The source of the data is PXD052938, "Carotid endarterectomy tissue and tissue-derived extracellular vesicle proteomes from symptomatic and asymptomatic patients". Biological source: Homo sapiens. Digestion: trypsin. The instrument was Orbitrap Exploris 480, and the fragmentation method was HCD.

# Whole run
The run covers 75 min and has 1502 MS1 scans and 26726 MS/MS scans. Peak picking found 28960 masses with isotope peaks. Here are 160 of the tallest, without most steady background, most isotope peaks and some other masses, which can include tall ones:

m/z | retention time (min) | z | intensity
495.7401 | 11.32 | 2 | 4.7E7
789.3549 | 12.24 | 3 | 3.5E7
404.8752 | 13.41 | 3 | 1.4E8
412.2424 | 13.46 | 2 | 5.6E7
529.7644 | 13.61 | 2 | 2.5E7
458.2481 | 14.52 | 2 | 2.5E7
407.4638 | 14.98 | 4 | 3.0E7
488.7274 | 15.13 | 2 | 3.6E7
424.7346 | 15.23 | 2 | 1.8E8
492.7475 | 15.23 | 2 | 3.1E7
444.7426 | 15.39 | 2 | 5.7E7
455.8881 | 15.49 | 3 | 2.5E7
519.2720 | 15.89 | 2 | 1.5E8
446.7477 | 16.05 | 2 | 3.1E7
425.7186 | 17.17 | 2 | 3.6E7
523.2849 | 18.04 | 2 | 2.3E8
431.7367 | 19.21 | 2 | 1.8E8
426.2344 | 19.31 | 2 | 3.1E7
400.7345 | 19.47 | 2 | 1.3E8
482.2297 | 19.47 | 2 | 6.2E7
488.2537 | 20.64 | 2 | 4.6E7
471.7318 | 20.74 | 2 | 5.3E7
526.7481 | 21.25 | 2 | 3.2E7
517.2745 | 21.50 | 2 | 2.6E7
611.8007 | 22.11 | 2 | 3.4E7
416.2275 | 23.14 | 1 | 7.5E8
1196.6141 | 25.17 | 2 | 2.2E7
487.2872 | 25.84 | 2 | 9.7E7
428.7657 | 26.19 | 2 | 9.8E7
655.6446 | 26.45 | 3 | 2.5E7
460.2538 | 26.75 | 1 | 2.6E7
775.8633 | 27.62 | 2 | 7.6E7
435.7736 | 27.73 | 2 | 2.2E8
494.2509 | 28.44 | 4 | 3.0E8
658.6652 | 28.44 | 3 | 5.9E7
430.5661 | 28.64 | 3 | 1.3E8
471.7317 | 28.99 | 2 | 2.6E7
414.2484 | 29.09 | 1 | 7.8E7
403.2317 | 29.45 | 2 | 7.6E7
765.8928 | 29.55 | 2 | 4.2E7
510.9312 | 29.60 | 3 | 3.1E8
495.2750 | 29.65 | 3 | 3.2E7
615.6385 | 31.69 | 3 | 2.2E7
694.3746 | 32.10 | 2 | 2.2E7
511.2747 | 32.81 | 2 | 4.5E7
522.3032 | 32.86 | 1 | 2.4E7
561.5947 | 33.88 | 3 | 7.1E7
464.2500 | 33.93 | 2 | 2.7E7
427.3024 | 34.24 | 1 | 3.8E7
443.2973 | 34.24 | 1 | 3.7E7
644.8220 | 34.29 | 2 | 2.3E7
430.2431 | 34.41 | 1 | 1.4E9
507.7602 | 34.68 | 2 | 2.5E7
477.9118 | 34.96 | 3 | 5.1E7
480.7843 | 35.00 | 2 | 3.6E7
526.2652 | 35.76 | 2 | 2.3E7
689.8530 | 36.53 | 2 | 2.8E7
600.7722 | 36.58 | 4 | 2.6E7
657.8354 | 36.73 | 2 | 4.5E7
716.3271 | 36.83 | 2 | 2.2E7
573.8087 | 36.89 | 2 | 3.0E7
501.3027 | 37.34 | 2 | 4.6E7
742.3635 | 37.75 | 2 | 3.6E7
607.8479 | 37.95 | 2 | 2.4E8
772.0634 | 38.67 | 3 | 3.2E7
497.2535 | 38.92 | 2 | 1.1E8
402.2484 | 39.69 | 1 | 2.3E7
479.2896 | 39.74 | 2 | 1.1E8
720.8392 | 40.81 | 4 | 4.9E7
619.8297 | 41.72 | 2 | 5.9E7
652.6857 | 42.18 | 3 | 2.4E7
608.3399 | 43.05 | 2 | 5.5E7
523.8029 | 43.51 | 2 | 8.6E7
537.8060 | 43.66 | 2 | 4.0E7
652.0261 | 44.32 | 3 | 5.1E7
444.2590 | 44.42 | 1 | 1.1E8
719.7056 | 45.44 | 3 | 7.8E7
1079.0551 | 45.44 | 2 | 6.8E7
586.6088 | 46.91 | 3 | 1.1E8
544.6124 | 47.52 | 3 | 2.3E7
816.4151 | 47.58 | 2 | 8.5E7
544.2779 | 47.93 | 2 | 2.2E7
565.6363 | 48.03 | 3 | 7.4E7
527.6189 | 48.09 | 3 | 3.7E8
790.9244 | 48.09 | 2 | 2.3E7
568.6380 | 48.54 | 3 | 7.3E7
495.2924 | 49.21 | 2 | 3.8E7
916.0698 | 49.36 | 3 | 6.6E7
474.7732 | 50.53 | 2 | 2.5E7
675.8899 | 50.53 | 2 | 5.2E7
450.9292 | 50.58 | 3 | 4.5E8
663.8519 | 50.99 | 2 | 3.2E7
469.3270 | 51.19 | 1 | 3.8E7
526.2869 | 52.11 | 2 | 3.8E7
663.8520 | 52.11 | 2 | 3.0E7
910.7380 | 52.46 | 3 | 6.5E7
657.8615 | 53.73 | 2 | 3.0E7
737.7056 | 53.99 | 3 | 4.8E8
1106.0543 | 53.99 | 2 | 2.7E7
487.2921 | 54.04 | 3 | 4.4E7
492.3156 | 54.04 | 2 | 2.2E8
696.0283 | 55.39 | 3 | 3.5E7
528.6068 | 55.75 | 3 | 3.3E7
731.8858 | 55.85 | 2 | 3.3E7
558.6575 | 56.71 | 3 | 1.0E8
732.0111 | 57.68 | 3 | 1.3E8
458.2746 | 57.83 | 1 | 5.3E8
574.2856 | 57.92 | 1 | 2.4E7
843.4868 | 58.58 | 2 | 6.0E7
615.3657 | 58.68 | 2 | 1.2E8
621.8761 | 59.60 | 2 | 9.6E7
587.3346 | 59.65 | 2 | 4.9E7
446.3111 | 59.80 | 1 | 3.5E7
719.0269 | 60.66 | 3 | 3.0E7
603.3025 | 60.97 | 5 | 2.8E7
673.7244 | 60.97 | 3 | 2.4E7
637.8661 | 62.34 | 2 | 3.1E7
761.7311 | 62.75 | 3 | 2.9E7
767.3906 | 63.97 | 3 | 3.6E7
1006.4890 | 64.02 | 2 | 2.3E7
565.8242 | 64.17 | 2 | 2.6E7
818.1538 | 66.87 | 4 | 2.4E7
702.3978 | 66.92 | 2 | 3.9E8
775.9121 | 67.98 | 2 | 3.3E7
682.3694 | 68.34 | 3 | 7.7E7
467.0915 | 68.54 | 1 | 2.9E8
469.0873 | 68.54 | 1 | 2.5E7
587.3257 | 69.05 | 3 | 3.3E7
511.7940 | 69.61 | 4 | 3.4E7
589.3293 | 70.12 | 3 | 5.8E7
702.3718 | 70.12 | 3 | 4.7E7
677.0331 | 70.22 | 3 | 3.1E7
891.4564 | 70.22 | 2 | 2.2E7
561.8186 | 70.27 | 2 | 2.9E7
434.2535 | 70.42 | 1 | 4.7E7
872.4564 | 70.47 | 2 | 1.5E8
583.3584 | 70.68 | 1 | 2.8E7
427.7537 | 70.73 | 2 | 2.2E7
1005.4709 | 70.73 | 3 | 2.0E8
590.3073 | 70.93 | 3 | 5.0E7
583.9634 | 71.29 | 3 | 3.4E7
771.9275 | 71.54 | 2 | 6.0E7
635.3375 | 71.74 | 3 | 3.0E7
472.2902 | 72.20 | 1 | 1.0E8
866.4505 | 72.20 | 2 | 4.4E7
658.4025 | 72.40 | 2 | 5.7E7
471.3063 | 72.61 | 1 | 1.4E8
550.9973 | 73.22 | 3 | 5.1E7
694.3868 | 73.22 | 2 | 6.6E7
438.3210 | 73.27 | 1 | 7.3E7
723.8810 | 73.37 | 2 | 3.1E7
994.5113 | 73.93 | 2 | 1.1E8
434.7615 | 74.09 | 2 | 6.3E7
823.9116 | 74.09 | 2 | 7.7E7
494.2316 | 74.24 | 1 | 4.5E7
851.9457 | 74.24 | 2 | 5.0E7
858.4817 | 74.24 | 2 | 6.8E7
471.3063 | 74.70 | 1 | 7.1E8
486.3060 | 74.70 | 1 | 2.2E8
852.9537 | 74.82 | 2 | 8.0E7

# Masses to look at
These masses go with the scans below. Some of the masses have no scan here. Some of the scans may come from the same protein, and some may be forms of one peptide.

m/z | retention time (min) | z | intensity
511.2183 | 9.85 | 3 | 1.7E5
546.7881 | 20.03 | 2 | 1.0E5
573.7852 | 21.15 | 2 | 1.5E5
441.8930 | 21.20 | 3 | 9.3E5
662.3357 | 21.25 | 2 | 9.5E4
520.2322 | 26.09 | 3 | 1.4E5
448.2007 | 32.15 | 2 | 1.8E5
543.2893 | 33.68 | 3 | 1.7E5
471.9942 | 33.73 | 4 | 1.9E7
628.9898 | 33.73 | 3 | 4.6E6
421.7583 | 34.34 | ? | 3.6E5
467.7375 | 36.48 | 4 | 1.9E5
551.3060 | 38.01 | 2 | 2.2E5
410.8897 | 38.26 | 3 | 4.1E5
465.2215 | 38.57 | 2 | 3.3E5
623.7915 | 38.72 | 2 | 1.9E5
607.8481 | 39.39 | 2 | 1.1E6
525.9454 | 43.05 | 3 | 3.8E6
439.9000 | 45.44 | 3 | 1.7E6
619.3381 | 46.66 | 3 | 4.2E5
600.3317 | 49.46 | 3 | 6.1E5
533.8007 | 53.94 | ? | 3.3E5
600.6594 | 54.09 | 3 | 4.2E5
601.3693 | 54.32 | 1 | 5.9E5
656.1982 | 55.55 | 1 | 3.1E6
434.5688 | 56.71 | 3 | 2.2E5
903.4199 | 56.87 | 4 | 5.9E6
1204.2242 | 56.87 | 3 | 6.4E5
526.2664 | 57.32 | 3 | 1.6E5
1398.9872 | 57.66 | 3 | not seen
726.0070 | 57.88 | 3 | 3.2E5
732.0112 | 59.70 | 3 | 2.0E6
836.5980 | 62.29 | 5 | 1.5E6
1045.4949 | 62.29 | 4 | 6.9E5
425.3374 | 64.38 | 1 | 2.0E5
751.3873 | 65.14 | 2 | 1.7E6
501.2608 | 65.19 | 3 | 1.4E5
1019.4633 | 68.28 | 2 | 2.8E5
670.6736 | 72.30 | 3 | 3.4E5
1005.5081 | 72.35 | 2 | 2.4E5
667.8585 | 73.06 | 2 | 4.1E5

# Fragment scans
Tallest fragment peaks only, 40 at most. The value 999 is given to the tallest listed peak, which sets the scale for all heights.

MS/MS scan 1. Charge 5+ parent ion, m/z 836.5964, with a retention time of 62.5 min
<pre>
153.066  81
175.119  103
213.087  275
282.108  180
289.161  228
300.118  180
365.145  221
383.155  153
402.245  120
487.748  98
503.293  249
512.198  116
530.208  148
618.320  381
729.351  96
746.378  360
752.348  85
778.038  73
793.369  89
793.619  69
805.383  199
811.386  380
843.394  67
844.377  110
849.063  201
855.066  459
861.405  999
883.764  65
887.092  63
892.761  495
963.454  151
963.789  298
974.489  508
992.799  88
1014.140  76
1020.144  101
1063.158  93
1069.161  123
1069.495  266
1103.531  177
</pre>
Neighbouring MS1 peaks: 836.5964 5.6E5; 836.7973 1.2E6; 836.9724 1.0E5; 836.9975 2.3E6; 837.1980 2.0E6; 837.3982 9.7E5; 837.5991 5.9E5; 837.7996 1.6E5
Match: EQGLRDIASTPHELYRN(deam)DYATMLPDSTEIDQDTINR 50% or EQ(deam)GLRDIASTPHELYRNDYATMLPDSTEIDQDTINR 20%
Same sequence; the site is what is uncertain.
From: Collagen alpha-2(VI) chain (COL6A2, P12110), if the peptide is right
Identified fragments under the best match:
* 175.119 = y1
* 213.087 = int. PD
* 282.108 = int. PDS-H2O
* 289.161 = y2
* 300.118 = int. PDS
* 402.245 = y3
* 487.748 = y8(2+)
* 503.293 = y4
* 530.208 = int. PDSTE
* 618.320 = y5
* 729.351 = y6-NH3
* 746.378 = y6
* 752.348 = y13(2+)
* 811.386 = b21(3+)
* 843.394 = y7-H2O
* 844.377 = y7-NH3
* 855.066 = b22(3+)
* 861.405 = y7
* 892.761 = b23(3+)
* 963.454 = b25(3+)
* 963.789 = b25(3+) isotope
* 974.489 = y8
* 1069.161 = b28(3+)
* 1069.495 = b28(3+) isotope
* 1103.531 = y9

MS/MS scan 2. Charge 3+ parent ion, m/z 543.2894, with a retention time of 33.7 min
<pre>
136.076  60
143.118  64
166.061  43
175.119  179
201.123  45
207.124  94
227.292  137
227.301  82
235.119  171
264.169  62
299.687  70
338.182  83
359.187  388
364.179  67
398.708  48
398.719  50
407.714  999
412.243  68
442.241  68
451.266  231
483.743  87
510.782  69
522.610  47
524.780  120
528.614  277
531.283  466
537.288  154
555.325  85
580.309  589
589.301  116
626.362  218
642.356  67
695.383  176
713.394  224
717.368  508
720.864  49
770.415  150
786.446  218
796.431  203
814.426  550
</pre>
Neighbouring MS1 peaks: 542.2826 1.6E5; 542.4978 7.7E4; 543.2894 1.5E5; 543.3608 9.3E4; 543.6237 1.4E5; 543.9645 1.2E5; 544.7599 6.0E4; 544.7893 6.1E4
Match: GLRDIASTPHELYR 99%
From: Collagen alpha-2(VI) chain (COL6A2, P12110)
Identified fragments:
* 136.076 = immonium Y
* 143.118 = a2
* 175.119 = y1
* 207.124 = int. PH-CO
* 235.119 = int. PH
* 338.182 = y2
* 359.187 = y5(2+)
* 398.708 = y6-H2O(2+)
* 398.719 = b8-H2O(2+)
* 407.714 = y6(2+)
* 442.241 = b4
* 451.266 = y3
* 524.780 = b10(2+)
* 537.288 = p-H2O(3+)
* 555.325 = b5
* 580.309 = y4
* 589.301 = b11(2+)
* 626.362 = b6
* 695.383 = b7-H2O
* 713.394 = b7
* 717.368 = y5
* 720.864 = y12-NH3(2+)
* 796.431 = b8-H2O
* 814.426 = p(2+)

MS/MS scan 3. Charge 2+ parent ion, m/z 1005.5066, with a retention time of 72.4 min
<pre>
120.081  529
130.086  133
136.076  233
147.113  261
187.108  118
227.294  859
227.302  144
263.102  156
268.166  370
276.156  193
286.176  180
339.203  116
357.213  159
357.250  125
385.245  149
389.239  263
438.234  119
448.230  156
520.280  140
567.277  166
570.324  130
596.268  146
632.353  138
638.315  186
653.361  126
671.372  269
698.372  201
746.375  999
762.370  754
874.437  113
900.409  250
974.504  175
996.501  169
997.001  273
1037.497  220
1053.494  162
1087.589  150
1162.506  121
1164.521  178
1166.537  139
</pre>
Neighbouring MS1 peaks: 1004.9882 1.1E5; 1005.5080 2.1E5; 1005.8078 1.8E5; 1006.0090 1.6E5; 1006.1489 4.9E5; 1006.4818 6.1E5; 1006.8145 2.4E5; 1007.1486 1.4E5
Match: QLQNEFYLDQVALSWR 75%
From: Collagen alpha-2(VI) chain (COL6A2, P12110), if the peptide is right
Identified fragments:
* 120.081 = immonium F
* 136.076 = immonium Y
* 448.230 = y3
* 596.268 = b5-NH3
* 632.353 = y5
* 974.504 = y8
* 996.501 = p-H2O(2+)
* 997.001 = p-NH3(2+)
* 1087.589 = y9

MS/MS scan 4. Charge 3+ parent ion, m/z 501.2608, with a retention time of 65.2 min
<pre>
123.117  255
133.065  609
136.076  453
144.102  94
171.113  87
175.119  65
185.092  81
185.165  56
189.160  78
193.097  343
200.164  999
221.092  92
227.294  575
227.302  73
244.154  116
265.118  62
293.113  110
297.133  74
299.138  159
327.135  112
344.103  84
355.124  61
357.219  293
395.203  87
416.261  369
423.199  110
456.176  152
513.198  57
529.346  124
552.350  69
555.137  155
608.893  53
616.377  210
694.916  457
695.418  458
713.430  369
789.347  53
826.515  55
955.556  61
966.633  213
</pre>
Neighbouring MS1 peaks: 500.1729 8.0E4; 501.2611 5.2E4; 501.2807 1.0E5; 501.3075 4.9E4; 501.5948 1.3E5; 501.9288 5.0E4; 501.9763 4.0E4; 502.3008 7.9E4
Match: GYYYEIPSIGAIR 99%
From: Voltage-dependent calcium channel subunit alpha-2/delta-1 (CACNA2D1, P54289)
Identified fragments:
* 136.076 = immonium Y
* 175.119 = y1
* 193.097 = a2
* 221.092 = b2
* 357.219 = y7(2+)
* 416.261 = y4
* 456.176 = int. YYE
* 529.346 = y5
* 616.377 = y6
* 695.418 = y7-H2O
* 713.430 = y7
* 789.347 = b6
* 826.515 = y8
* 955.556 = y9

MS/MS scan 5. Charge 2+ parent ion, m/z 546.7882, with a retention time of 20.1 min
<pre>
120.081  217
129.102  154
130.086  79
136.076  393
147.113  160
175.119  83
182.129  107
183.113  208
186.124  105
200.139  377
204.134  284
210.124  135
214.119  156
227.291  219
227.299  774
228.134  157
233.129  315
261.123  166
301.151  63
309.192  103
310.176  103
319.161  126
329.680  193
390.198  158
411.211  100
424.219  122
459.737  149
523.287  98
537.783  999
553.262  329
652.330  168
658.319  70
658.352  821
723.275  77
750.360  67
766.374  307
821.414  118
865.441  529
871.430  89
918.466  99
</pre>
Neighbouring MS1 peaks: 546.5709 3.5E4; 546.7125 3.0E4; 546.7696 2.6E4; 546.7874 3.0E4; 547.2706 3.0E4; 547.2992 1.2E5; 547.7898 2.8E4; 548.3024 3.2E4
Match: QVVNVYADGK 99%
From: Butyrophilin subfamily 3 member A2 (BTN3A2, P78410) (or a close relative)
Identified fragments:
* 129.102 = y1-H2O
* 130.086 = y1-NH3
* 136.076 = immonium Y
* 147.113 = y1
* 186.124 = y2-H2O
* 200.139 = a2
* 204.134 = y2
* 210.124 = b2-H2O
* 214.119 = int. VN
* 228.134 = b2
* 301.151 = y3-H2O
* 309.192 = b3-H2O
* 310.176 = b3-NH3
* 319.161 = y3
* 390.198 = y4
* 424.219 = b4-NH3
* 523.287 = b5-NH3
* 537.783 = p-H2O(2+)
* 553.262 = y5
* 652.330 = y6
* 766.374 = y7
* 865.441 = y8
* 871.430 = b8-H2O

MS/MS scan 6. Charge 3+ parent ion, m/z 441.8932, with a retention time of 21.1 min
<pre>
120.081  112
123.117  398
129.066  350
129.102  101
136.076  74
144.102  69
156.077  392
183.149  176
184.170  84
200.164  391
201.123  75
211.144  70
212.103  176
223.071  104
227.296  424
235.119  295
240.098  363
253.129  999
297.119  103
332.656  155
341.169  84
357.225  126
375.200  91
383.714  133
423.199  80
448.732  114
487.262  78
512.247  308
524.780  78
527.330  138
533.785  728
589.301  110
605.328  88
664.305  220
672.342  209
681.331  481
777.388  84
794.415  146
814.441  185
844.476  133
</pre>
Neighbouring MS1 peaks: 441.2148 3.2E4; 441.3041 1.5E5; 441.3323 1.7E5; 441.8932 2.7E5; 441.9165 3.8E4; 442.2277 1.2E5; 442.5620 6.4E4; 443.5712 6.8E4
Match: EQGLRDIASTPH 90%
From: Collagen alpha-2(VI) chain (COL6A2, P12110)
Identified fragments:
* 156.077 = y1
* 212.103 = y4-H2O(2+)
* 235.119 = y2-H2O
* 240.098 = b2-H2O
* 253.129 = y2
* 297.119 = b3-H2O
* 341.169 = b6-H2O(2+)
* 423.199 = y4-H2O
* 448.732 = y8(2+)
* 512.247 = y5
* 524.780 = y10-H2O(2+)
* 533.785 = y10(2+)
* 589.301 = y11-NH3(2+)
* 681.331 = b6-H2O
* 794.415 = b7-H2O

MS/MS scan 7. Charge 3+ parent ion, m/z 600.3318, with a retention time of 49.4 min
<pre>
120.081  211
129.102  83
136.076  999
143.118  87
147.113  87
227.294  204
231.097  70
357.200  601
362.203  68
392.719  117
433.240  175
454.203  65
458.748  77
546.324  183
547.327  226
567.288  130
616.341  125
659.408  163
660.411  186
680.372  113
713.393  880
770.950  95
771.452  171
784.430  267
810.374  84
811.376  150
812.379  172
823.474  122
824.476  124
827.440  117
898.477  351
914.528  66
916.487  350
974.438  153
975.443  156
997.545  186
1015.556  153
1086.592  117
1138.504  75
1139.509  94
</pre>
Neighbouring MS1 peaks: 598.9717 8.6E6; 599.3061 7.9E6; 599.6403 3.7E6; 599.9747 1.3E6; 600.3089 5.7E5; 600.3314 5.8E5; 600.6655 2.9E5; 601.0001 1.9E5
Match: EEGIRLFAVAPNQNLK 90%
From: Collagen alpha-2(VI) chain (COL6A2, P12110)
Identified fragments:
* 120.081 = immonium F
* 129.102 = y1-H2O
* 147.113 = y1
* 231.097 = a2
* 357.200 = y6(2+)
* 392.719 = y7(2+)
* 454.203 = int. PNQN
* 458.748 = b8(2+)
* 567.288 = b5-H2O
* 616.341 = y5
* 680.372 = b6-H2O
* 713.393 = y6
* 770.950 = y14(2+)
* 771.452 = y14(2+) isotope
* 784.430 = y7
* 827.440 = b7-H2O
* 898.477 = b8-H2O
* 916.487 = b8
* 997.545 = b9-H2O
* 1015.556 = b9
* 1086.592 = b10
Looks chimeric with: AGDHTTGLGYYLLANTK, 3+, precursor 598.97. Ions: y3 362.203, y4 433.240, y5 546.324, y6 659.408, b9 810.374

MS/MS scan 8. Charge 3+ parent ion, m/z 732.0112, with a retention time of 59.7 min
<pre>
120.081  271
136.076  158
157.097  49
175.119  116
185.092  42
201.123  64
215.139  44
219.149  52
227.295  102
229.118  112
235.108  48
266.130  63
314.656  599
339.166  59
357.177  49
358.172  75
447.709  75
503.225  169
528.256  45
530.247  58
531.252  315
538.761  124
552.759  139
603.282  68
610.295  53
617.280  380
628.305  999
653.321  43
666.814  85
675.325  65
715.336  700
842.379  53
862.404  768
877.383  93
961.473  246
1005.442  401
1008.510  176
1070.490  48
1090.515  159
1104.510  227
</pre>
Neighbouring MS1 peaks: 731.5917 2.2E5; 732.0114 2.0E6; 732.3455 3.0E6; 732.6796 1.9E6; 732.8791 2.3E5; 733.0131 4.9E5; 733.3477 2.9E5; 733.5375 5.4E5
Match: YGGLHFSDQVEVFSPPGSDR 99%
From: Collagen alpha-2(VI) chain (COL6A2, P12110)
Identified fragments:
* 120.081 = immonium F
* 136.076 = immonium Y
* 157.097 = int. SP-CO
* 175.119 = y1
* 185.092 = int. SP
* 201.123 = int. VE-CO
* 229.118 = int. VE
* 235.108 = int. FS
* 266.130 = y5(2+)
* 314.656 = y6(2+)
* 339.166 = int. SPPG
* 357.177 = int. QVE
* 358.172 = y7(2+)
* 503.225 = b9(2+)
* 528.256 = b5
* 531.252 = y5
* 552.759 = b10(2+)
* 610.295 = y6-H2O
* 617.280 = b11(2+)
* 628.305 = y6
* 666.814 = b12(2+)
* 675.325 = b6
* 715.336 = y7
* 862.404 = y8
* 877.383 = b8
* 961.473 = y9
* 1005.442 = b9
* 1090.515 = y10
* 1104.510 = b10

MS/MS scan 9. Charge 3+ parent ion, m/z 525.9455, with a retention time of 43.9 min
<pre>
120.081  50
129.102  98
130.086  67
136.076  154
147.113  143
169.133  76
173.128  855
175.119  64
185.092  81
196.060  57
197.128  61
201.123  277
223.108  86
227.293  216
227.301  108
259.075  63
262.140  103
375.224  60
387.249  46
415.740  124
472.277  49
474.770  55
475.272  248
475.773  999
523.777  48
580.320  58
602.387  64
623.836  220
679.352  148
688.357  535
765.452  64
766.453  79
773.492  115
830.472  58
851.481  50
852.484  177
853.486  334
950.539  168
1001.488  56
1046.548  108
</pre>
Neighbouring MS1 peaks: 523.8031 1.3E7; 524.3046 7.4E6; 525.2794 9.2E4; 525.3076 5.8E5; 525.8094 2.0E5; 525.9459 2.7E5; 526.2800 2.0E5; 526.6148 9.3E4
Match: TVESITDIRADIDK 99%
From: Lysosome-associated membrane glycoprotein 1 (LAMP1, P11279)
Identified fragments:
* 129.102 = y1-H2O
* 130.086 = y1-NH3
* 147.113 = y1
* 173.128 = a2
* 201.123 = b2
* 262.140 = y2
* 375.224 = y3
* 415.740 = y7(2+)
* 523.777 = y9(2+)
* 580.320 = y10(2+)
* 623.836 = y11(2+)
* 679.352 = y12-H2O(2+)
* 688.357 = y12(2+)
* 830.472 = y7
* 1046.548 = y9

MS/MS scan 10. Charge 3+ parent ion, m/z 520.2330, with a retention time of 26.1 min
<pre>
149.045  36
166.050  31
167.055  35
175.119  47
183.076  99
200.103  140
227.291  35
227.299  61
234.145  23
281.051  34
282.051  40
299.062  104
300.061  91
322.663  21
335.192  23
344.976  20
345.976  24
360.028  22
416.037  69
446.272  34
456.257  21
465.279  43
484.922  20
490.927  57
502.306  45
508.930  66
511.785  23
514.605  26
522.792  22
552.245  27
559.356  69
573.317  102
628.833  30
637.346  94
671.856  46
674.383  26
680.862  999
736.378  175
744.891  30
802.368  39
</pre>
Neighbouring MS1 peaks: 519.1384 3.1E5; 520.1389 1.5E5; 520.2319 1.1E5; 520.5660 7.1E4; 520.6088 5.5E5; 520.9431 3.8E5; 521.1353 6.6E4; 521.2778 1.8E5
Match: EYHFISTEEM(ox)TR 60%
From: 55 kDa erythrocyte membrane protein (MPP1, Q00013), if the peptide is right
Identified fragments:
* 175.119 = y1
* 552.245 = y4

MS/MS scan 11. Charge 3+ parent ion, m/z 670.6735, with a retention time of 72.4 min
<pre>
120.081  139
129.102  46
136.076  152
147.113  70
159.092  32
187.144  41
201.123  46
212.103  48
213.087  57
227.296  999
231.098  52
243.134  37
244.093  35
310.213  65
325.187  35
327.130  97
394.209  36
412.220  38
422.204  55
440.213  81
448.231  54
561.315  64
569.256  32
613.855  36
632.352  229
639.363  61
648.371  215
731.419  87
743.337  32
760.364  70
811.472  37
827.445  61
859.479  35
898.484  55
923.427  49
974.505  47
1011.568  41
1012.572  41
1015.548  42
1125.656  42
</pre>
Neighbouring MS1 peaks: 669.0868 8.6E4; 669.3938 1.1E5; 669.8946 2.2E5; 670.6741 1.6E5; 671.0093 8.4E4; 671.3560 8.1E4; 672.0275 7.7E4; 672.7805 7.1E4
Match: QLQNEFYLDQVALSWR 99%
From: Collagen alpha-2(VI) chain (COL6A2, P12110)
Identified fragments:
* 120.081 = immonium F
* 136.076 = immonium Y
* 159.092 = immonium W
* 448.231 = y3
* 561.315 = y4
* 632.352 = y5
* 731.419 = y6
* 743.337 = b6-NH3
* 760.364 = b6
* 859.479 = y7
* 923.427 = b7
* 974.505 = y8

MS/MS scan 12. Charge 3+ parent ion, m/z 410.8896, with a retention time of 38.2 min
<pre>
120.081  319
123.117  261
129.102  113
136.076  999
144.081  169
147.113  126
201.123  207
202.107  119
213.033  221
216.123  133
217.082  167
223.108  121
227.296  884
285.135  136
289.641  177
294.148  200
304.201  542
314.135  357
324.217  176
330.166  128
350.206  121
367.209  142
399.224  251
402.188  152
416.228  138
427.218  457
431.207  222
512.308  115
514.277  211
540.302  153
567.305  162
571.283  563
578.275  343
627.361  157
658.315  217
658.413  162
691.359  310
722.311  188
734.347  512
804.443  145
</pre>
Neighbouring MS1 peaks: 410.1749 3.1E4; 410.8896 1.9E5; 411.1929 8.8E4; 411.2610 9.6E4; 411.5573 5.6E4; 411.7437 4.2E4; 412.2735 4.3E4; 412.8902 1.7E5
Match: PTDILLFHM(ox)K 99%
From: Collagen alpha-2(VI) chain (COL6A2, P12110)
Identified fragments:
* 120.081 = immonium F
* 129.102 = y1-H2O
* 147.113 = y1
* 289.641 = y4(2+)
* 294.148 = y2
* 314.135 = b3
* 330.166 = int. TDI
* 367.209 = y3-CH4SO
* 399.224 = a4
* 427.218 = b4
* 431.207 = y3
* 512.308 = a5
* 514.277 = y4-CH4SO
* 540.302 = b5
* 567.305 = y9(2+)
* 578.275 = y4
* 627.361 = y5-CH4SO
* 691.359 = y5
* 804.443 = y6

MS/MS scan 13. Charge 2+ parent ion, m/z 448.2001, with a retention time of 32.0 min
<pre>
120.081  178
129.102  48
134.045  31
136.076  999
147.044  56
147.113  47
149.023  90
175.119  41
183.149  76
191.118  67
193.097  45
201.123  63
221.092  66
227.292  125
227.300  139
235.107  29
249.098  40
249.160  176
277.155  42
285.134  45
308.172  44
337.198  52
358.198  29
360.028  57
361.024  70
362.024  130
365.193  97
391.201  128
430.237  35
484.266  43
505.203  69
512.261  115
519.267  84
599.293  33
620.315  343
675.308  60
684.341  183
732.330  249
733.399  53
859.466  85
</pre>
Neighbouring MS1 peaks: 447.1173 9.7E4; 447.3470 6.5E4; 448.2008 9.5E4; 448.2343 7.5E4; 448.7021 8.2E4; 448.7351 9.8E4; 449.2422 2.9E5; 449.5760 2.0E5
Match: YGGLHFSD 95%
From: Collagen alpha-2(VI) chain (COL6A2, P12110)
Identified fragments:
* 120.081 = immonium F
* 134.045 = y1
* 136.076 = immonium Y
* 193.097 = a2
* 221.092 = b2
* 235.107 = int. FS
* 285.134 = int. HF
* 308.172 = int. GLH
* 365.193 = int. GGLH
* 391.201 = b4
* 505.203 = y4
* 675.308 = y6
* 732.330 = y7

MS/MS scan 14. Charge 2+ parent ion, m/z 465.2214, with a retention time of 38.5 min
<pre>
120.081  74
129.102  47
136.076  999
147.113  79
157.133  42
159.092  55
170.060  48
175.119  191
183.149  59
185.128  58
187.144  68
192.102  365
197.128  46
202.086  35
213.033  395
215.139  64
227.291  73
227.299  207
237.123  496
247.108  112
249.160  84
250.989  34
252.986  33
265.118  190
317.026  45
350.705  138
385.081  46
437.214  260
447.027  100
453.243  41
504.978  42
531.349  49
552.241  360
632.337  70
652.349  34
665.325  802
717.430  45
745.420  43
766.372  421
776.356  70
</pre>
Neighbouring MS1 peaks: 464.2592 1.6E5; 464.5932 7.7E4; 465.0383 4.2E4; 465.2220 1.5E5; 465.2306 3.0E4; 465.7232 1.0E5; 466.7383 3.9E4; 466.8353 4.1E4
Match: YTLDFDR 99%
From: Aggrecan core protein (ACAN, P16112)
Identified fragments:
* 120.081 = immonium F
* 136.076 = immonium Y
* 175.119 = y1
* 187.144 = int. TL-CO
* 197.128 = int. TL-H2O
* 215.139 = int. TL
* 237.123 = a2
* 247.108 = b2-H2O
* 265.118 = b2
* 437.214 = y3
* 552.241 = y4
* 665.325 = y5
* 766.372 = y6

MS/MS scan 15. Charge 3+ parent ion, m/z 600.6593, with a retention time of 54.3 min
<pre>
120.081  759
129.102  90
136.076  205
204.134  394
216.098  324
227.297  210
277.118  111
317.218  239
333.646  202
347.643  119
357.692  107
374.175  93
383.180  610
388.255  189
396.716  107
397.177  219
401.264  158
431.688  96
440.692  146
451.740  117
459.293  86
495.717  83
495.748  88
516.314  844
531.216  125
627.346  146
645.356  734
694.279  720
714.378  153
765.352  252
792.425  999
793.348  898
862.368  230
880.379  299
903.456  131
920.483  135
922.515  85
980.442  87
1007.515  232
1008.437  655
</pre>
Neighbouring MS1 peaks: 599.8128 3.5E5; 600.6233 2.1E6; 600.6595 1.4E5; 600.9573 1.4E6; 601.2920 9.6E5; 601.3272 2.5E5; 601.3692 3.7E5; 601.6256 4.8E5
Match: no confident match

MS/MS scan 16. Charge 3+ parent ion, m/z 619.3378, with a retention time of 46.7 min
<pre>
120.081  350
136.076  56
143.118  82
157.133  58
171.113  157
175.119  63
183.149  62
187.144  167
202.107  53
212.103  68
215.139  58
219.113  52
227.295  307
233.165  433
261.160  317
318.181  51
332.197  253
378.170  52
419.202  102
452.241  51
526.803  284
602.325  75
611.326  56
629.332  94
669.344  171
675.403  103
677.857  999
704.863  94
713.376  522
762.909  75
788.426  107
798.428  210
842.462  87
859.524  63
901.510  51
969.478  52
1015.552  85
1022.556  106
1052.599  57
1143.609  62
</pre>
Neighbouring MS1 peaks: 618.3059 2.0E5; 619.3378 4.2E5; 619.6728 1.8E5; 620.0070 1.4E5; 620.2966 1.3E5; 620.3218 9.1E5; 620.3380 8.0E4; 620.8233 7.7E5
Match: LFAVAPNQNLK(cm)EQGLR 75%
From: Collagen alpha-2(VI) chain (COL6A2, P12110), if the peptide is right
Identified fragments:
* 120.081 = immonium F
* 143.118 = int. AV-CO
* 171.113 = int. AV
* 175.119 = y1
* 212.103 = int. PN
* 219.113 = int. FA
* 233.165 = a2
* 261.160 = b2
* 318.181 = int. FAV
* 332.197 = b3
* 602.325 = y5
* 629.332 = y10(2+)
* 669.344 = y11-NH3(2+)
* 677.857 = y11(2+)
* 704.863 = y12-NH3(2+)
* 713.376 = y12(2+)
* 762.909 = y13(2+)
* 788.426 = y6
* 798.428 = y14(2+)
* 901.510 = y7
* 1015.552 = y8
* 1143.609 = y9

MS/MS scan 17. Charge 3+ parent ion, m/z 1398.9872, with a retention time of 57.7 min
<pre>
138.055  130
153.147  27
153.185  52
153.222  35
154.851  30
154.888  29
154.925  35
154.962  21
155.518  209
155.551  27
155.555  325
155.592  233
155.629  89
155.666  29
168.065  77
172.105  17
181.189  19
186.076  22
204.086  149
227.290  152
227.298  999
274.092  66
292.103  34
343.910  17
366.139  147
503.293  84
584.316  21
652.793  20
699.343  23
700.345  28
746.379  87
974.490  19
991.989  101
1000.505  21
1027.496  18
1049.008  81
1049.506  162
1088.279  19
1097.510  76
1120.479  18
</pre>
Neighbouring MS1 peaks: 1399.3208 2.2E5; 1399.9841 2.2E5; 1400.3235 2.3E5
Match: EQGLRDIASTPHELYRN(deam)DYATM(ox)LPDSTEIDQDTINR 60%
From: Collagen alpha-2(VI) chain (COL6A2, P12110), if the peptide is right
Identified fragments:
* 503.293 = y4
* 584.316 = b5
* 699.343 = b6
* 746.379 = y6
* 974.490 = y8
* 1049.008 = b18(2+)
* 1049.506 = b18(2+) isotope

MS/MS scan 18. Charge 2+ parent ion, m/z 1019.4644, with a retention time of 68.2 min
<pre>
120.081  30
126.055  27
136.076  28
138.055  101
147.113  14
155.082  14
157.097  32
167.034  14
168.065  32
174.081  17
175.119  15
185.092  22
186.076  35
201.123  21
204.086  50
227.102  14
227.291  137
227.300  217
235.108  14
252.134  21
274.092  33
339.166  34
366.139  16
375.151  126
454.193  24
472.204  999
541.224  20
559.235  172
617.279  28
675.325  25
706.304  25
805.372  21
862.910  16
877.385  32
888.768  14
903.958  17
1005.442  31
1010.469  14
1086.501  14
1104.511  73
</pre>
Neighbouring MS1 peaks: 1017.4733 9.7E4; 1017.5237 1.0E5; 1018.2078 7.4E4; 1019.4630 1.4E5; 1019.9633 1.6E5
Relative to scan 8, the neutral mass is about 156.10 Da lighter. The peaks in common include that scan's b6, b8, b9, b10 and b11(2+). Moved by the same mass: scan 8's y5 to 375.151 (y4 here), y6 to 472.204 (y5 here), y7 to 559.235 (y6 here), y8 to 706.304 (y7 here), y9 to 805.372 (y8 here).
Match: YGGLHFSDQVEVFSPPGSD 99%
From: Collagen alpha-2(VI) chain (COL6A2, P12110)
Identified fragments:
* 120.081 = immonium F
* 136.076 = immonium Y
* 155.082 = int. PG
* 157.097 = int. SP-CO
* 185.092 = int. SP
* 235.108 = int. FS
* 252.134 = int. PPG
* 339.166 = int. SPPG
* 375.151 = y4
* 454.193 = y5-H2O
* 472.204 = y5
* 541.224 = y6-H2O
* 559.235 = y6
* 617.279 = b11(2+)
* 675.325 = b6
* 706.304 = y7
* 805.372 = y8
* 877.385 = b8
* 1005.442 = b9
* 1086.501 = b10-H2O
* 1104.511 = b10

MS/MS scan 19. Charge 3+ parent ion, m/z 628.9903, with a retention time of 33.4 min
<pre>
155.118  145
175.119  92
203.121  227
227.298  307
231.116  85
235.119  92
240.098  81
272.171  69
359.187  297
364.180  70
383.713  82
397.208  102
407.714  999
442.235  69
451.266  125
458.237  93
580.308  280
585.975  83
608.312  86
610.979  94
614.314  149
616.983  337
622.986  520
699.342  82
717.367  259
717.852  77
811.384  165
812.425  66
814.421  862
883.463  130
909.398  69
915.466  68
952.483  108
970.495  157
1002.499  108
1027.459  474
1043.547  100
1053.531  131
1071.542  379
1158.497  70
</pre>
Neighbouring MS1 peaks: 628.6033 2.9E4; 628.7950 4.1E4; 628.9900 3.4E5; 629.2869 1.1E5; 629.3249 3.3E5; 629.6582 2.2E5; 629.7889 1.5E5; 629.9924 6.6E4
Compared with scan 2, this peptide measures about 257.10 Da heavier. Shared peaks include scan 2's y1, y3, y4, y5, y5(2+) and y6(2+). Moved by the same mass, divided by the ion's charge: scan 2's b4 to 699.342 (b6 here), b5 to 812.425 (b7 here), b6 to 883.463 (b8 here), b7 to 970.495 (b9 here), b11(2+) to 717.852 (b13(2+) here).
Match: EQGLRDIASTPHELYR 99%
From: Collagen alpha-2(VI) chain (COL6A2, P12110)
Identified fragments:
* 175.119 = y1
* 235.119 = int. PH
* 240.098 = b2-H2O
* 359.187 = y5(2+)
* 407.714 = y6(2+)
* 442.235 = b8(2+)
* 451.266 = y3
* 458.237 = y7(2+)
* 580.308 = y4
* 585.975 = y15(3+)
* 622.986 = p-H2O(3+)
* 699.342 = b6
* 717.367 = y5
* 717.852 = b13(2+)
* 812.425 = b7
* 814.421 = y6
* 883.463 = b8
* 915.466 = y7
* 952.483 = b9-H2O
* 970.495 = b9
* 1002.499 = y8
* 1043.547 = a10
* 1053.531 = b10-H2O
* 1071.542 = b10

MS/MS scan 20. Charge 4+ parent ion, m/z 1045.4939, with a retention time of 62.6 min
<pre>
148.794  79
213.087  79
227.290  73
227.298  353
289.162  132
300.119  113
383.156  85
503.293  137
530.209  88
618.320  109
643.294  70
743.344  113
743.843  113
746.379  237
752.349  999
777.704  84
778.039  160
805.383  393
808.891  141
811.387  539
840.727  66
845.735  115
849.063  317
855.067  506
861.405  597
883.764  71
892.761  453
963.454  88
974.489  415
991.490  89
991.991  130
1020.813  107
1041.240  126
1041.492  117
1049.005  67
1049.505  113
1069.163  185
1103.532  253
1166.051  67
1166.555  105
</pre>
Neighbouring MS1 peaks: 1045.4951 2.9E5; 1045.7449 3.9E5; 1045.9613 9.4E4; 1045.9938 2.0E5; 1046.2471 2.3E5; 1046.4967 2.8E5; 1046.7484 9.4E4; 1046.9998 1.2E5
Match: EQGLRDIASTPHELYRN(deam)DYATMLPDSTEIDQDTINR 55% or EQ(deam)GLRDIASTPHELYRNDYATMLPDSTEIDQDTINR 20%
Same sequence; the site is what is uncertain.
From: Collagen alpha-2(VI) chain (COL6A2, P12110), if the peptide is right
Identified fragments under the best match:
* 213.087 = int. PD
* 289.162 = y2
* 300.119 = int. PDS
* 503.293 = y4
* 530.209 = int. PDSTE
* 618.320 = y5
* 643.294 = int. PDSTEI
* 743.344 = y13-H2O(2+)
* 743.843 = y13-H2O(2+) isotope
* 746.379 = y6
* 752.349 = y13(2+)
* 777.704 = b20(3+)
* 778.039 = b20(3+) isotope
* 808.891 = y14(2+)
* 811.387 = b21(3+)
* 855.067 = b22(3+)
* 861.405 = y7
* 892.761 = b23(3+)
* 963.454 = b25(3+)
* 974.489 = y8
* 991.490 = b17(2+)
* 991.991 = b17(2+) isotope
* 1041.240 = p-NH3(4+)
* 1041.492 = p-NH3(4+) isotope
* 1049.005 = b18(2+)
* 1049.505 = b18(2+) isotope
* 1069.163 = b28(3+)
* 1103.532 = y9
* 1166.051 = b20(2+)
* 1166.555 = b20(2+) isotope

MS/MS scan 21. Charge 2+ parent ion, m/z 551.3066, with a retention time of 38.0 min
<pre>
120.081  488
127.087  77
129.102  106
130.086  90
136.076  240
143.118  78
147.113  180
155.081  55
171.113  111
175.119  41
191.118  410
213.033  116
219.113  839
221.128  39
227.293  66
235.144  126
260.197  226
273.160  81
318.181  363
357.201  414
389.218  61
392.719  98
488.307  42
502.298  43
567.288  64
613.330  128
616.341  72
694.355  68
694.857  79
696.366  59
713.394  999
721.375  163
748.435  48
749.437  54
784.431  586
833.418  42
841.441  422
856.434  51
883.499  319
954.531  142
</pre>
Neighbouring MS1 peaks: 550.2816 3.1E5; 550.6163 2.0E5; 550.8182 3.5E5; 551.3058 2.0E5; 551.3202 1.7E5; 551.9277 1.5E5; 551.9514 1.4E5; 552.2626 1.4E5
Compared with scan 7, this peptide measures about 697.37 Da lighter. The peaks in common include that scan's y1, y5, y6, y6(2+), y7 and y7(2+). Shifted by that mass: that scan's b8 to 219.113 (b2 here), b9 to 318.181 (b3 here), b10 to 389.218 (b4 here).
Match: FAVAPNQNLK 99%
From: Collagen alpha-2(VI) chain (COL6A2, P12110)
Identified fragments:
* 120.081 = immonium F
* 129.102 = y1-H2O
* 130.086 = y1-NH3
* 143.118 = int. AV-CO
* 147.113 = y1
* 171.113 = int. AV
* 191.118 = a2
* 219.113 = b2
* 260.197 = y2
* 318.181 = b3
* 357.201 = y6(2+)
* 389.218 = b4
* 392.719 = y7(2+)
* 502.298 = y4
* 567.288 = int. PNQNL
* 616.341 = y5
* 696.366 = y6-NH3
* 713.394 = y6
* 784.431 = y7
* 883.499 = y8
* 954.531 = y9

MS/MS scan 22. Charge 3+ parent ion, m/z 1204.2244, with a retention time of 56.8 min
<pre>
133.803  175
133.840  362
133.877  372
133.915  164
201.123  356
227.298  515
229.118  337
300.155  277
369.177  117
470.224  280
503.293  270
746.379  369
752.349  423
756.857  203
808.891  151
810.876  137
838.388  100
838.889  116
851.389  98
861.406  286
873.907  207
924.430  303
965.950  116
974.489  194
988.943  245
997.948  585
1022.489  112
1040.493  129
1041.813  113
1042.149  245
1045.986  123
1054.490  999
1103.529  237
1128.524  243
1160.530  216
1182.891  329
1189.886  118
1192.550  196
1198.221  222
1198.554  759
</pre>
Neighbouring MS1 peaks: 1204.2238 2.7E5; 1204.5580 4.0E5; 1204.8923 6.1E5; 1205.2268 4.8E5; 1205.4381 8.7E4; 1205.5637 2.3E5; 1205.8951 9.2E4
Match: DIASTPHELYRNDYATM(ox)LPDSTEIDQDTINR 99%
From: Collagen alpha-2(VI) chain (COL6A2, P12110)
Identified fragments:
* 201.123 = a2
* 229.118 = b2
* 300.155 = b3
* 369.177 = b4-H2O
* 470.224 = b5-H2O
* 503.293 = y4
* 746.379 = y6
* 752.349 = y13(2+)
* 756.857 = b13(2+)
* 808.891 = y14(2+)
* 838.388 = b14(2+)
* 838.889 = b14(2+) isotope
* 851.389 = b8
* 861.406 = y7
* 873.907 = b15(2+)
* 924.430 = b16(2+)
* 974.489 = y8
* 988.943 = b17-H2O(2+)
* 997.948 = b17(2+)
* 1045.986 = b18-NH3(2+)
* 1054.490 = b18(2+)
* 1103.529 = y9
* 1160.530 = b20(2+)
* 1182.891 = p-CH4SO(3+)
* 1198.221 = p-H2O(3+)
* 1198.554 = p-NH3(3+)

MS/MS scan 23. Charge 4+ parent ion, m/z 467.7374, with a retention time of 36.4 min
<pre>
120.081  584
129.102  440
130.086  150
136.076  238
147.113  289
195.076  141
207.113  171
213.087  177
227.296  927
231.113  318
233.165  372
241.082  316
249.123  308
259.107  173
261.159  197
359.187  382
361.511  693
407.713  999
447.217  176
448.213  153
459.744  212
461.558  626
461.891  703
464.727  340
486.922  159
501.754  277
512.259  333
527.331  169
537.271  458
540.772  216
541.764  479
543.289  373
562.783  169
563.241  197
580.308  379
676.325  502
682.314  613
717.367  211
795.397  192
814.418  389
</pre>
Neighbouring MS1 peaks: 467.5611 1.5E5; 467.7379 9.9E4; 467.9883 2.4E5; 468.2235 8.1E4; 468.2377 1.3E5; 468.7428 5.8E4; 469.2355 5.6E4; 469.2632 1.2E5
Match: EQ(-nh3)GLRDIASTPHELYR 35%
From: Collagen alpha-2(VI) chain (COL6A2, P12110), if the peptide is right
Identified fragments:
* 136.076 = immonium Y
* 213.087 = a2
* 241.082 = b2
* 359.187 = y5(2+)
* 407.713 = y6(2+)
* 501.754 = y8(2+)
* 537.271 = y9(2+)
* 543.289 = y14(3+)
* 580.308 = y4
* 682.314 = b6
* 717.367 = y5
* 795.397 = b7
* 814.418 = y6

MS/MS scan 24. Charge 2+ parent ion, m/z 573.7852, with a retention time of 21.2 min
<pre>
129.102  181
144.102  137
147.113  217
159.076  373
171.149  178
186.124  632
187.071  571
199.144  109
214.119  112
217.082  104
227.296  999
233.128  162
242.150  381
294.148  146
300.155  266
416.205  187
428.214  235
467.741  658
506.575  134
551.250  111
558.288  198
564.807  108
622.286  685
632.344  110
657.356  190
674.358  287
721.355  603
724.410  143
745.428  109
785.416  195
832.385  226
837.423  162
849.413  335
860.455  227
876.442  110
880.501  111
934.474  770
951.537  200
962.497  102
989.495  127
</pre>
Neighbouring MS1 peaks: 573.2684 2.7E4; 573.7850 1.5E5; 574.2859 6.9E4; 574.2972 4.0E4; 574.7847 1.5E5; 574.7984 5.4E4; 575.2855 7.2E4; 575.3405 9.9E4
Match: not identified

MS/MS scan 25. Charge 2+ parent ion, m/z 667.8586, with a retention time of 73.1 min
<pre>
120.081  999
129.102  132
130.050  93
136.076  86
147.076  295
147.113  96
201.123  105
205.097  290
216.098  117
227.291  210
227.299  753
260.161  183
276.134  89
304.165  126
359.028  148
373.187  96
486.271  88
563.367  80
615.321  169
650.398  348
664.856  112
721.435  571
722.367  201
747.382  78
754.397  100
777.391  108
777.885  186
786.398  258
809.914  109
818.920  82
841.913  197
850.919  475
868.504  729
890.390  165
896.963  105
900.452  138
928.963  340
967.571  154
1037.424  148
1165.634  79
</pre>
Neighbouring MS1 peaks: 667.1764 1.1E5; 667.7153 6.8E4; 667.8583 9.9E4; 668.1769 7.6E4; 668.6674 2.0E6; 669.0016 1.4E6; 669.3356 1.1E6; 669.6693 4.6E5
Match: QFVPQFISQLQ 60%
From: Collagen alpha-2(VI) chain (COL6A2, P12110), if the peptide is right
Identified fragments:
* 120.081 = immonium F
* 130.050 = y1-NH3
* 147.076 = y1
* 260.161 = y2
* 276.134 = b2
* 747.382 = b6

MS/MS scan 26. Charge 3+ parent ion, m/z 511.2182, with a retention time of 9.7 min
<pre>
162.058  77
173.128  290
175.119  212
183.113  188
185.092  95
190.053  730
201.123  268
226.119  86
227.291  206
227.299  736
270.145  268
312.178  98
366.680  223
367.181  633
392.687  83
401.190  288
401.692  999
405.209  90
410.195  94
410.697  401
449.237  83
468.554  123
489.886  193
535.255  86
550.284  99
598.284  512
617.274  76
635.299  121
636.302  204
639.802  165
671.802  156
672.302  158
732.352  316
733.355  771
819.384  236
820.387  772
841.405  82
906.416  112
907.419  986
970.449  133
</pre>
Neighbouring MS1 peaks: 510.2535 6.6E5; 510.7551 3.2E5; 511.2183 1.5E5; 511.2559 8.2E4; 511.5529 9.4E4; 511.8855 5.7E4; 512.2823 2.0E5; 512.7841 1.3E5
Match: (ac)-M(ox)M(ox)PQEQYTHHR 99%
From: Isoform 2 of Delta-sarcoglycan (SGCD, Q92629-2) (or a close relative)
Identified fragments:
* 162.058 = a1
* 175.119 = y1
* 190.053 = b1
* 312.178 = y2
* 449.237 = y3
* 489.886 = p-CH4SO(3+)
* 550.284 = y4
* 598.284 = y9(2+)
* 639.802 = y10-CH4SO(2+)
* 671.802 = y10(2+)
* 672.302 = y10(2+) isotope
* 841.405 = y6
* 970.449 = y7
Looks chimeric with: ISSPTETER, 2+, precursor 510.25. Ions: b2 201.123, y3 405.209, y5 635.299, y6 732.352, y7 819.384, y8 906.416

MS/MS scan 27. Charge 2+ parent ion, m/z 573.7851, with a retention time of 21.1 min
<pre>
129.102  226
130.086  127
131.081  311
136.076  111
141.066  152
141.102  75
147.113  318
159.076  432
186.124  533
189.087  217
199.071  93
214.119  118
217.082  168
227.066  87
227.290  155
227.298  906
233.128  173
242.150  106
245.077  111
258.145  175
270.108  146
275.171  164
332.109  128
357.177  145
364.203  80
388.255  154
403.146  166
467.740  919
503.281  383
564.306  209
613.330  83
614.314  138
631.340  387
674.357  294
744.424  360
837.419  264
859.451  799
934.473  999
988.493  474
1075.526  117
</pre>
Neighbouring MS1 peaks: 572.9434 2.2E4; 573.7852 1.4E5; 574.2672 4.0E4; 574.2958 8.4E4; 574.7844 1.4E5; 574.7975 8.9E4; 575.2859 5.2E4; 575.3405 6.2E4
Match: ASEDLQDLQK 99%
From: Selenoprotein P (SELENOP, P49908)
Identified fragments:
* 129.102 = y1-H2O
* 130.086 = y1-NH3
* 131.081 = a2
* 141.066 = b2-H2O
* 147.113 = y1
* 159.076 = b2
* 189.087 = int. SE-CO
* 199.071 = int. SE-H2O
* 217.082 = int. SE
* 227.066 = int. ED-H2O
* 242.150 = int. LQ
* 245.077 = int. ED
* 258.145 = y2-NH3
* 270.108 = b3-H2O
* 275.171 = y2
* 332.109 = int. SED
* 357.177 = int. DLQ
* 364.203 = y6-NH3(2+)
* 388.255 = y3
* 403.146 = b4
* 503.281 = y4
* 613.330 = y5-H2O
* 614.314 = y5-NH3
* 631.340 = y5
* 744.424 = y6
* 859.451 = y7
* 988.493 = y8
* 1075.526 = y9

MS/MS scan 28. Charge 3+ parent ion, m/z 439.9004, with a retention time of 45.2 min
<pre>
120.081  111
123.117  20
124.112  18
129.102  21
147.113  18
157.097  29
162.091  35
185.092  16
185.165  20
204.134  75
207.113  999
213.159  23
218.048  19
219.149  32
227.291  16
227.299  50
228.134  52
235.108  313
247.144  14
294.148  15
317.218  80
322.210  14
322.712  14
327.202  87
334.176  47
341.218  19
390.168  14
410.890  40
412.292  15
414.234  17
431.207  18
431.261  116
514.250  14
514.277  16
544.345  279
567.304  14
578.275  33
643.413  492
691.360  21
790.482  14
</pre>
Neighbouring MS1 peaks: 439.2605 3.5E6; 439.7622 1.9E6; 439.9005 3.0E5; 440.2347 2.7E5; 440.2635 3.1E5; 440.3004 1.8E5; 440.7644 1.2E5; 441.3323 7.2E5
Compared with scan 12, the neutral mass is about 87.03 Da heavier. Recurring here: scan 12's y1, y2, y3, y4, y5 and y9(2+). Moved by the same mass: that scan's b4 to 514.250 (b5 here).
Match: SPTDILLFHM(ox)K 90%
From: Collagen alpha-2(VI) chain (COL6A2, P12110)
Identified fragments:
* 120.081 = immonium F
* 129.102 = y1-H2O
* 147.113 = y1
* 157.097 = a2
* 185.092 = b2
* 294.148 = y2
* 410.890 = y10(3+)
* 431.207 = y3
* 514.250 = b5
* 514.277 = y4-CH4SO
* 567.304 = y9(2+)
* 578.275 = y4
* 691.360 = y5

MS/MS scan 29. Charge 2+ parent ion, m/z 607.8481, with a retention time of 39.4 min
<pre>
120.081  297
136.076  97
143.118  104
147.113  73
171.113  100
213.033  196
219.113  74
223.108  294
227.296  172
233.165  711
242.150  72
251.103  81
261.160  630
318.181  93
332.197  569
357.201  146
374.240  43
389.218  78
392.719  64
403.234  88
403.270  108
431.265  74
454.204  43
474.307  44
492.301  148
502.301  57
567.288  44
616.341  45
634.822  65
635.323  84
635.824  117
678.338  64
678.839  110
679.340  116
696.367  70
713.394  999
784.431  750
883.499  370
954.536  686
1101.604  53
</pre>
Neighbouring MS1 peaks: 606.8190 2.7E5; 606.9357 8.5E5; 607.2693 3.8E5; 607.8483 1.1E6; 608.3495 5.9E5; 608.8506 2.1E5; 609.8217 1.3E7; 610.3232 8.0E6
Against scan 21, this peptide measures about 113.08 Da heavier. Shared peaks include that scan's y1, y5, y6(2+), y7, y7(2+), y8 and y9. Moved by the same mass: that scan's b2 to 332.197 (b3 here), b3 to 431.265 (b4 here), b4 to 502.301 (b5 here).
Match: LFAVAPNQNLK 99%
From: Collagen alpha-2(VI) chain (COL6A2, P12110)
Identified fragments:
* 120.081 = immonium F
* 143.118 = int. AV-CO
* 147.113 = y1
* 171.113 = int. AV
* 219.113 = int. FA
* 233.165 = a2
* 242.150 = int. AVA
* 261.160 = b2
* 318.181 = int. FAV
* 332.197 = b3
* 357.201 = y6(2+)
* 374.240 = y3
* 389.218 = int. FAVA
* 392.719 = y7(2+)
* 403.270 = a4
* 431.265 = b4
* 454.204 = int. PNQN
* 474.307 = a5
* 502.301 = b5
* 567.288 = int. PNQNL
* 616.341 = y5
* 696.367 = b7-NH3
* 713.394 = b7
* 784.431 = y7
* 883.499 = y8
* 954.536 = y9
* 1101.604 = y10

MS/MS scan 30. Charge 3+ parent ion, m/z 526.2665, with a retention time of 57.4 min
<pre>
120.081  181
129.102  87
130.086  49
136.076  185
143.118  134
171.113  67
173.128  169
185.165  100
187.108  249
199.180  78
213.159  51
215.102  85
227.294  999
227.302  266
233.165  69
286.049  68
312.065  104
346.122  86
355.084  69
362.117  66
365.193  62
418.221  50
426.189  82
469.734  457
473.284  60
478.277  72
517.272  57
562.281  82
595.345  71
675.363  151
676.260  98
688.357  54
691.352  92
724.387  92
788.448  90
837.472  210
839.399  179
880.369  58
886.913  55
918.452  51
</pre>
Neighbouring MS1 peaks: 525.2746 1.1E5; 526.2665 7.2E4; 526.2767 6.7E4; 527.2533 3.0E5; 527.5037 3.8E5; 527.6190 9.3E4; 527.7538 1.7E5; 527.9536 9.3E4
Match: M(ox)QSPTDILLFHMK 65% or MQSP(ox)TDILLFHMK 20%
Same sequence; the site is what is uncertain.
From: Collagen alpha-2(VI) chain (COL6A2, P12110)
Identified fragments under the best match:
* 120.081 = immonium F
* 129.102 = y1-H2O
* 130.086 = y1-NH3
* 562.281 = y4
* 675.363 = y5
* 676.260 = b6
* 788.448 = y6

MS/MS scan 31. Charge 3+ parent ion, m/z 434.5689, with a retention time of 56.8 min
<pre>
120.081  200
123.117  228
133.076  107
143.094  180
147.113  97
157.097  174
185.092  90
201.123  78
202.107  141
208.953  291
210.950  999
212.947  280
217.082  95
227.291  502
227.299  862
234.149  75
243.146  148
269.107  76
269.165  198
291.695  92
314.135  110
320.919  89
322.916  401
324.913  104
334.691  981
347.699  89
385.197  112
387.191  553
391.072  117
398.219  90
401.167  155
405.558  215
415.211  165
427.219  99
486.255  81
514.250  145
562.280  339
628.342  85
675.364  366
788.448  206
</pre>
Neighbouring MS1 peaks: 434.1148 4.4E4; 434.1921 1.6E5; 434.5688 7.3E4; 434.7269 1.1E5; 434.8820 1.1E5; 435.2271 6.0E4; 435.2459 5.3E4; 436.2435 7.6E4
Compared with scan 28, this peptide measures about 15.99 Da lighter. Shared peaks include scan 28's b2, b5 and y1. Moved by the same mass, divided by the ion's charge: scan 28's y3 to 415.211, y4 to 562.280, y5 to 675.364, y10(3+) to 405.558.
Match: SPTDILLFHMK 99%
From: Collagen alpha-2(VI) chain (COL6A2, P12110)
Identified fragments:
* 120.081 = immonium F
* 147.113 = y1
* 157.097 = a2
* 185.092 = b2
* 314.135 = int. PTD
* 398.219 = int. LFH
* 401.167 = b4
* 405.558 = y10(3+)
* 415.211 = y3
* 427.219 = int. PTDI
* 486.255 = a5
* 514.250 = b5
* 562.280 = y4
* 675.364 = y5
* 788.448 = y6

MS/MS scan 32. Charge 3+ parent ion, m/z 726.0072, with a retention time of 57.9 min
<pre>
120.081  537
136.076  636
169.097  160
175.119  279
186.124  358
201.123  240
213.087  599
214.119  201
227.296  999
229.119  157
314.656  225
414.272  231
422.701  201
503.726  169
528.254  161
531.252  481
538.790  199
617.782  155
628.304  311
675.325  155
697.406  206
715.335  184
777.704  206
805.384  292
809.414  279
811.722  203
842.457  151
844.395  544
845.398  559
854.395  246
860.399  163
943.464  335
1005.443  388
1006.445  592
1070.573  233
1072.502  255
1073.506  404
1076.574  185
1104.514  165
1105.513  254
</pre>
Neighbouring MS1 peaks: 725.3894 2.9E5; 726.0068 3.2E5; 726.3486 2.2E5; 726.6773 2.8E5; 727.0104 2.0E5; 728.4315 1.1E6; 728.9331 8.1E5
Match: unknown

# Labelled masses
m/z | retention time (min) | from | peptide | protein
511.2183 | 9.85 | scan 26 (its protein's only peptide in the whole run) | (ac)-M(ox)M(ox)PQEQYTHHR | SGCD (or a close relative) (rests on one peptide)
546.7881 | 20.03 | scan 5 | QVVNVYADGK | BTN3A2 (or a close relative)
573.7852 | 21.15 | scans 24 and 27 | ASEDLQDLQK | SELENOP
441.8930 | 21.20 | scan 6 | EQGLRDIASTPH | COL6A2
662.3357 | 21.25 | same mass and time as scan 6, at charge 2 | EQGLRDIASTPH | COL6A2
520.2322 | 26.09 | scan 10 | EYHFISTEEM(ox)TR (uncertain) | MPP1, if the peptide is right
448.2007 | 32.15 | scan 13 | YGGLHFSD | COL6A2
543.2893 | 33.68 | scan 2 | GLRDIASTPHELYR | COL6A2
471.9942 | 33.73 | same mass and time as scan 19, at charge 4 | EQGLRDIASTPHELYR | COL6A2
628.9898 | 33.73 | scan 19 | EQGLRDIASTPHELYR | COL6A2
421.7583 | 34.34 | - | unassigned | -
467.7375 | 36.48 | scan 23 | EQ(-nh3)GLRDIASTPHELYR (only a guess) | COL6A2, if the peptide is right
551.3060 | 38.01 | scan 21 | FAVAPNQNLK | COL6A2
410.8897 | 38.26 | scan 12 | PTDILLFHM(ox)K | COL6A2
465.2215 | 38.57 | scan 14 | YTLDFDR | ACAN
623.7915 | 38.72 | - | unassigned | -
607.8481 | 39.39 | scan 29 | LFAVAPNQNLK | COL6A2
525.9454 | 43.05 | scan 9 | TVESITDIRADIDK | LAMP1
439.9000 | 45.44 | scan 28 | SPTDILLFHM(ox)K | COL6A2
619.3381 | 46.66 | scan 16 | LFAVAPNQNLK(cm)EQGLR (uncertain) | COL6A2, if the peptide is right
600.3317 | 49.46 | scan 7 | EEGIRLFAVAPNQNLK | COL6A2
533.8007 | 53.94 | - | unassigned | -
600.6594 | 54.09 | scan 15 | unassigned | -
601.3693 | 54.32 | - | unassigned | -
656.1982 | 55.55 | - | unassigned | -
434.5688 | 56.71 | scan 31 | SPTDILLFHMK | COL6A2
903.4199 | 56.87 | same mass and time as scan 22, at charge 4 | DIASTPHELYRNDYATM(ox)LPDSTEIDQDTINR | COL6A2
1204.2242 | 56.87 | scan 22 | DIASTPHELYRNDYATM(ox)LPDSTEIDQDTINR | COL6A2
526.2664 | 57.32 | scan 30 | M(ox)QSPTDILLFHMK (site uncertain) | COL6A2
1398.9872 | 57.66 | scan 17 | EQGLRDIASTPHELYRN(deam)DYATM(ox)LPDSTEIDQDTINR (uncertain) | COL6A2, if the peptide is right
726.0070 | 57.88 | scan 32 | unassigned | -
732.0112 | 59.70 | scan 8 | YGGLHFSDQVEVFSPPGSDR | COL6A2
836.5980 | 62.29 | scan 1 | EQGLRDIASTPHELYRN(deam)DYATMLPDSTEIDQDTINR (only a guess) | COL6A2, if the peptide is right
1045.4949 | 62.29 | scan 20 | EQGLRDIASTPHELYRN(deam)DYATMLPDSTEIDQDTINR (uncertain) | COL6A2, if the peptide is right
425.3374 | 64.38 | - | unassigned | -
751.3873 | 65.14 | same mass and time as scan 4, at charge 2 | GYYYEIPSIGAIR | CACNA2D1
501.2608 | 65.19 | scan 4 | GYYYEIPSIGAIR | CACNA2D1
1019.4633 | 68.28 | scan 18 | YGGLHFSDQVEVFSPPGSD | COL6A2
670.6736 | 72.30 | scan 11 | QLQNEFYLDQVALSWR | COL6A2
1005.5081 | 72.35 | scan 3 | QLQNEFYLDQVALSWR (uncertain) | COL6A2, if the peptide is right
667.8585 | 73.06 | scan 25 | QFVPQFISQLQ (uncertain) | COL6A2, if the peptide is right

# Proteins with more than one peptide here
- Scans 2, 6, 7, 8, 11, 12, 13, 18, 19, 21, 22, 28, 29, 30 and 31: 14 peptides of Collagen alpha-2(VI) chain (COL6A2, P12110). These scans cover residues 59-71, 80-115 and 182-233 of its 1019 residues. Scans 1, 3, 16, 17, 20, 23 and 25 may belong here too.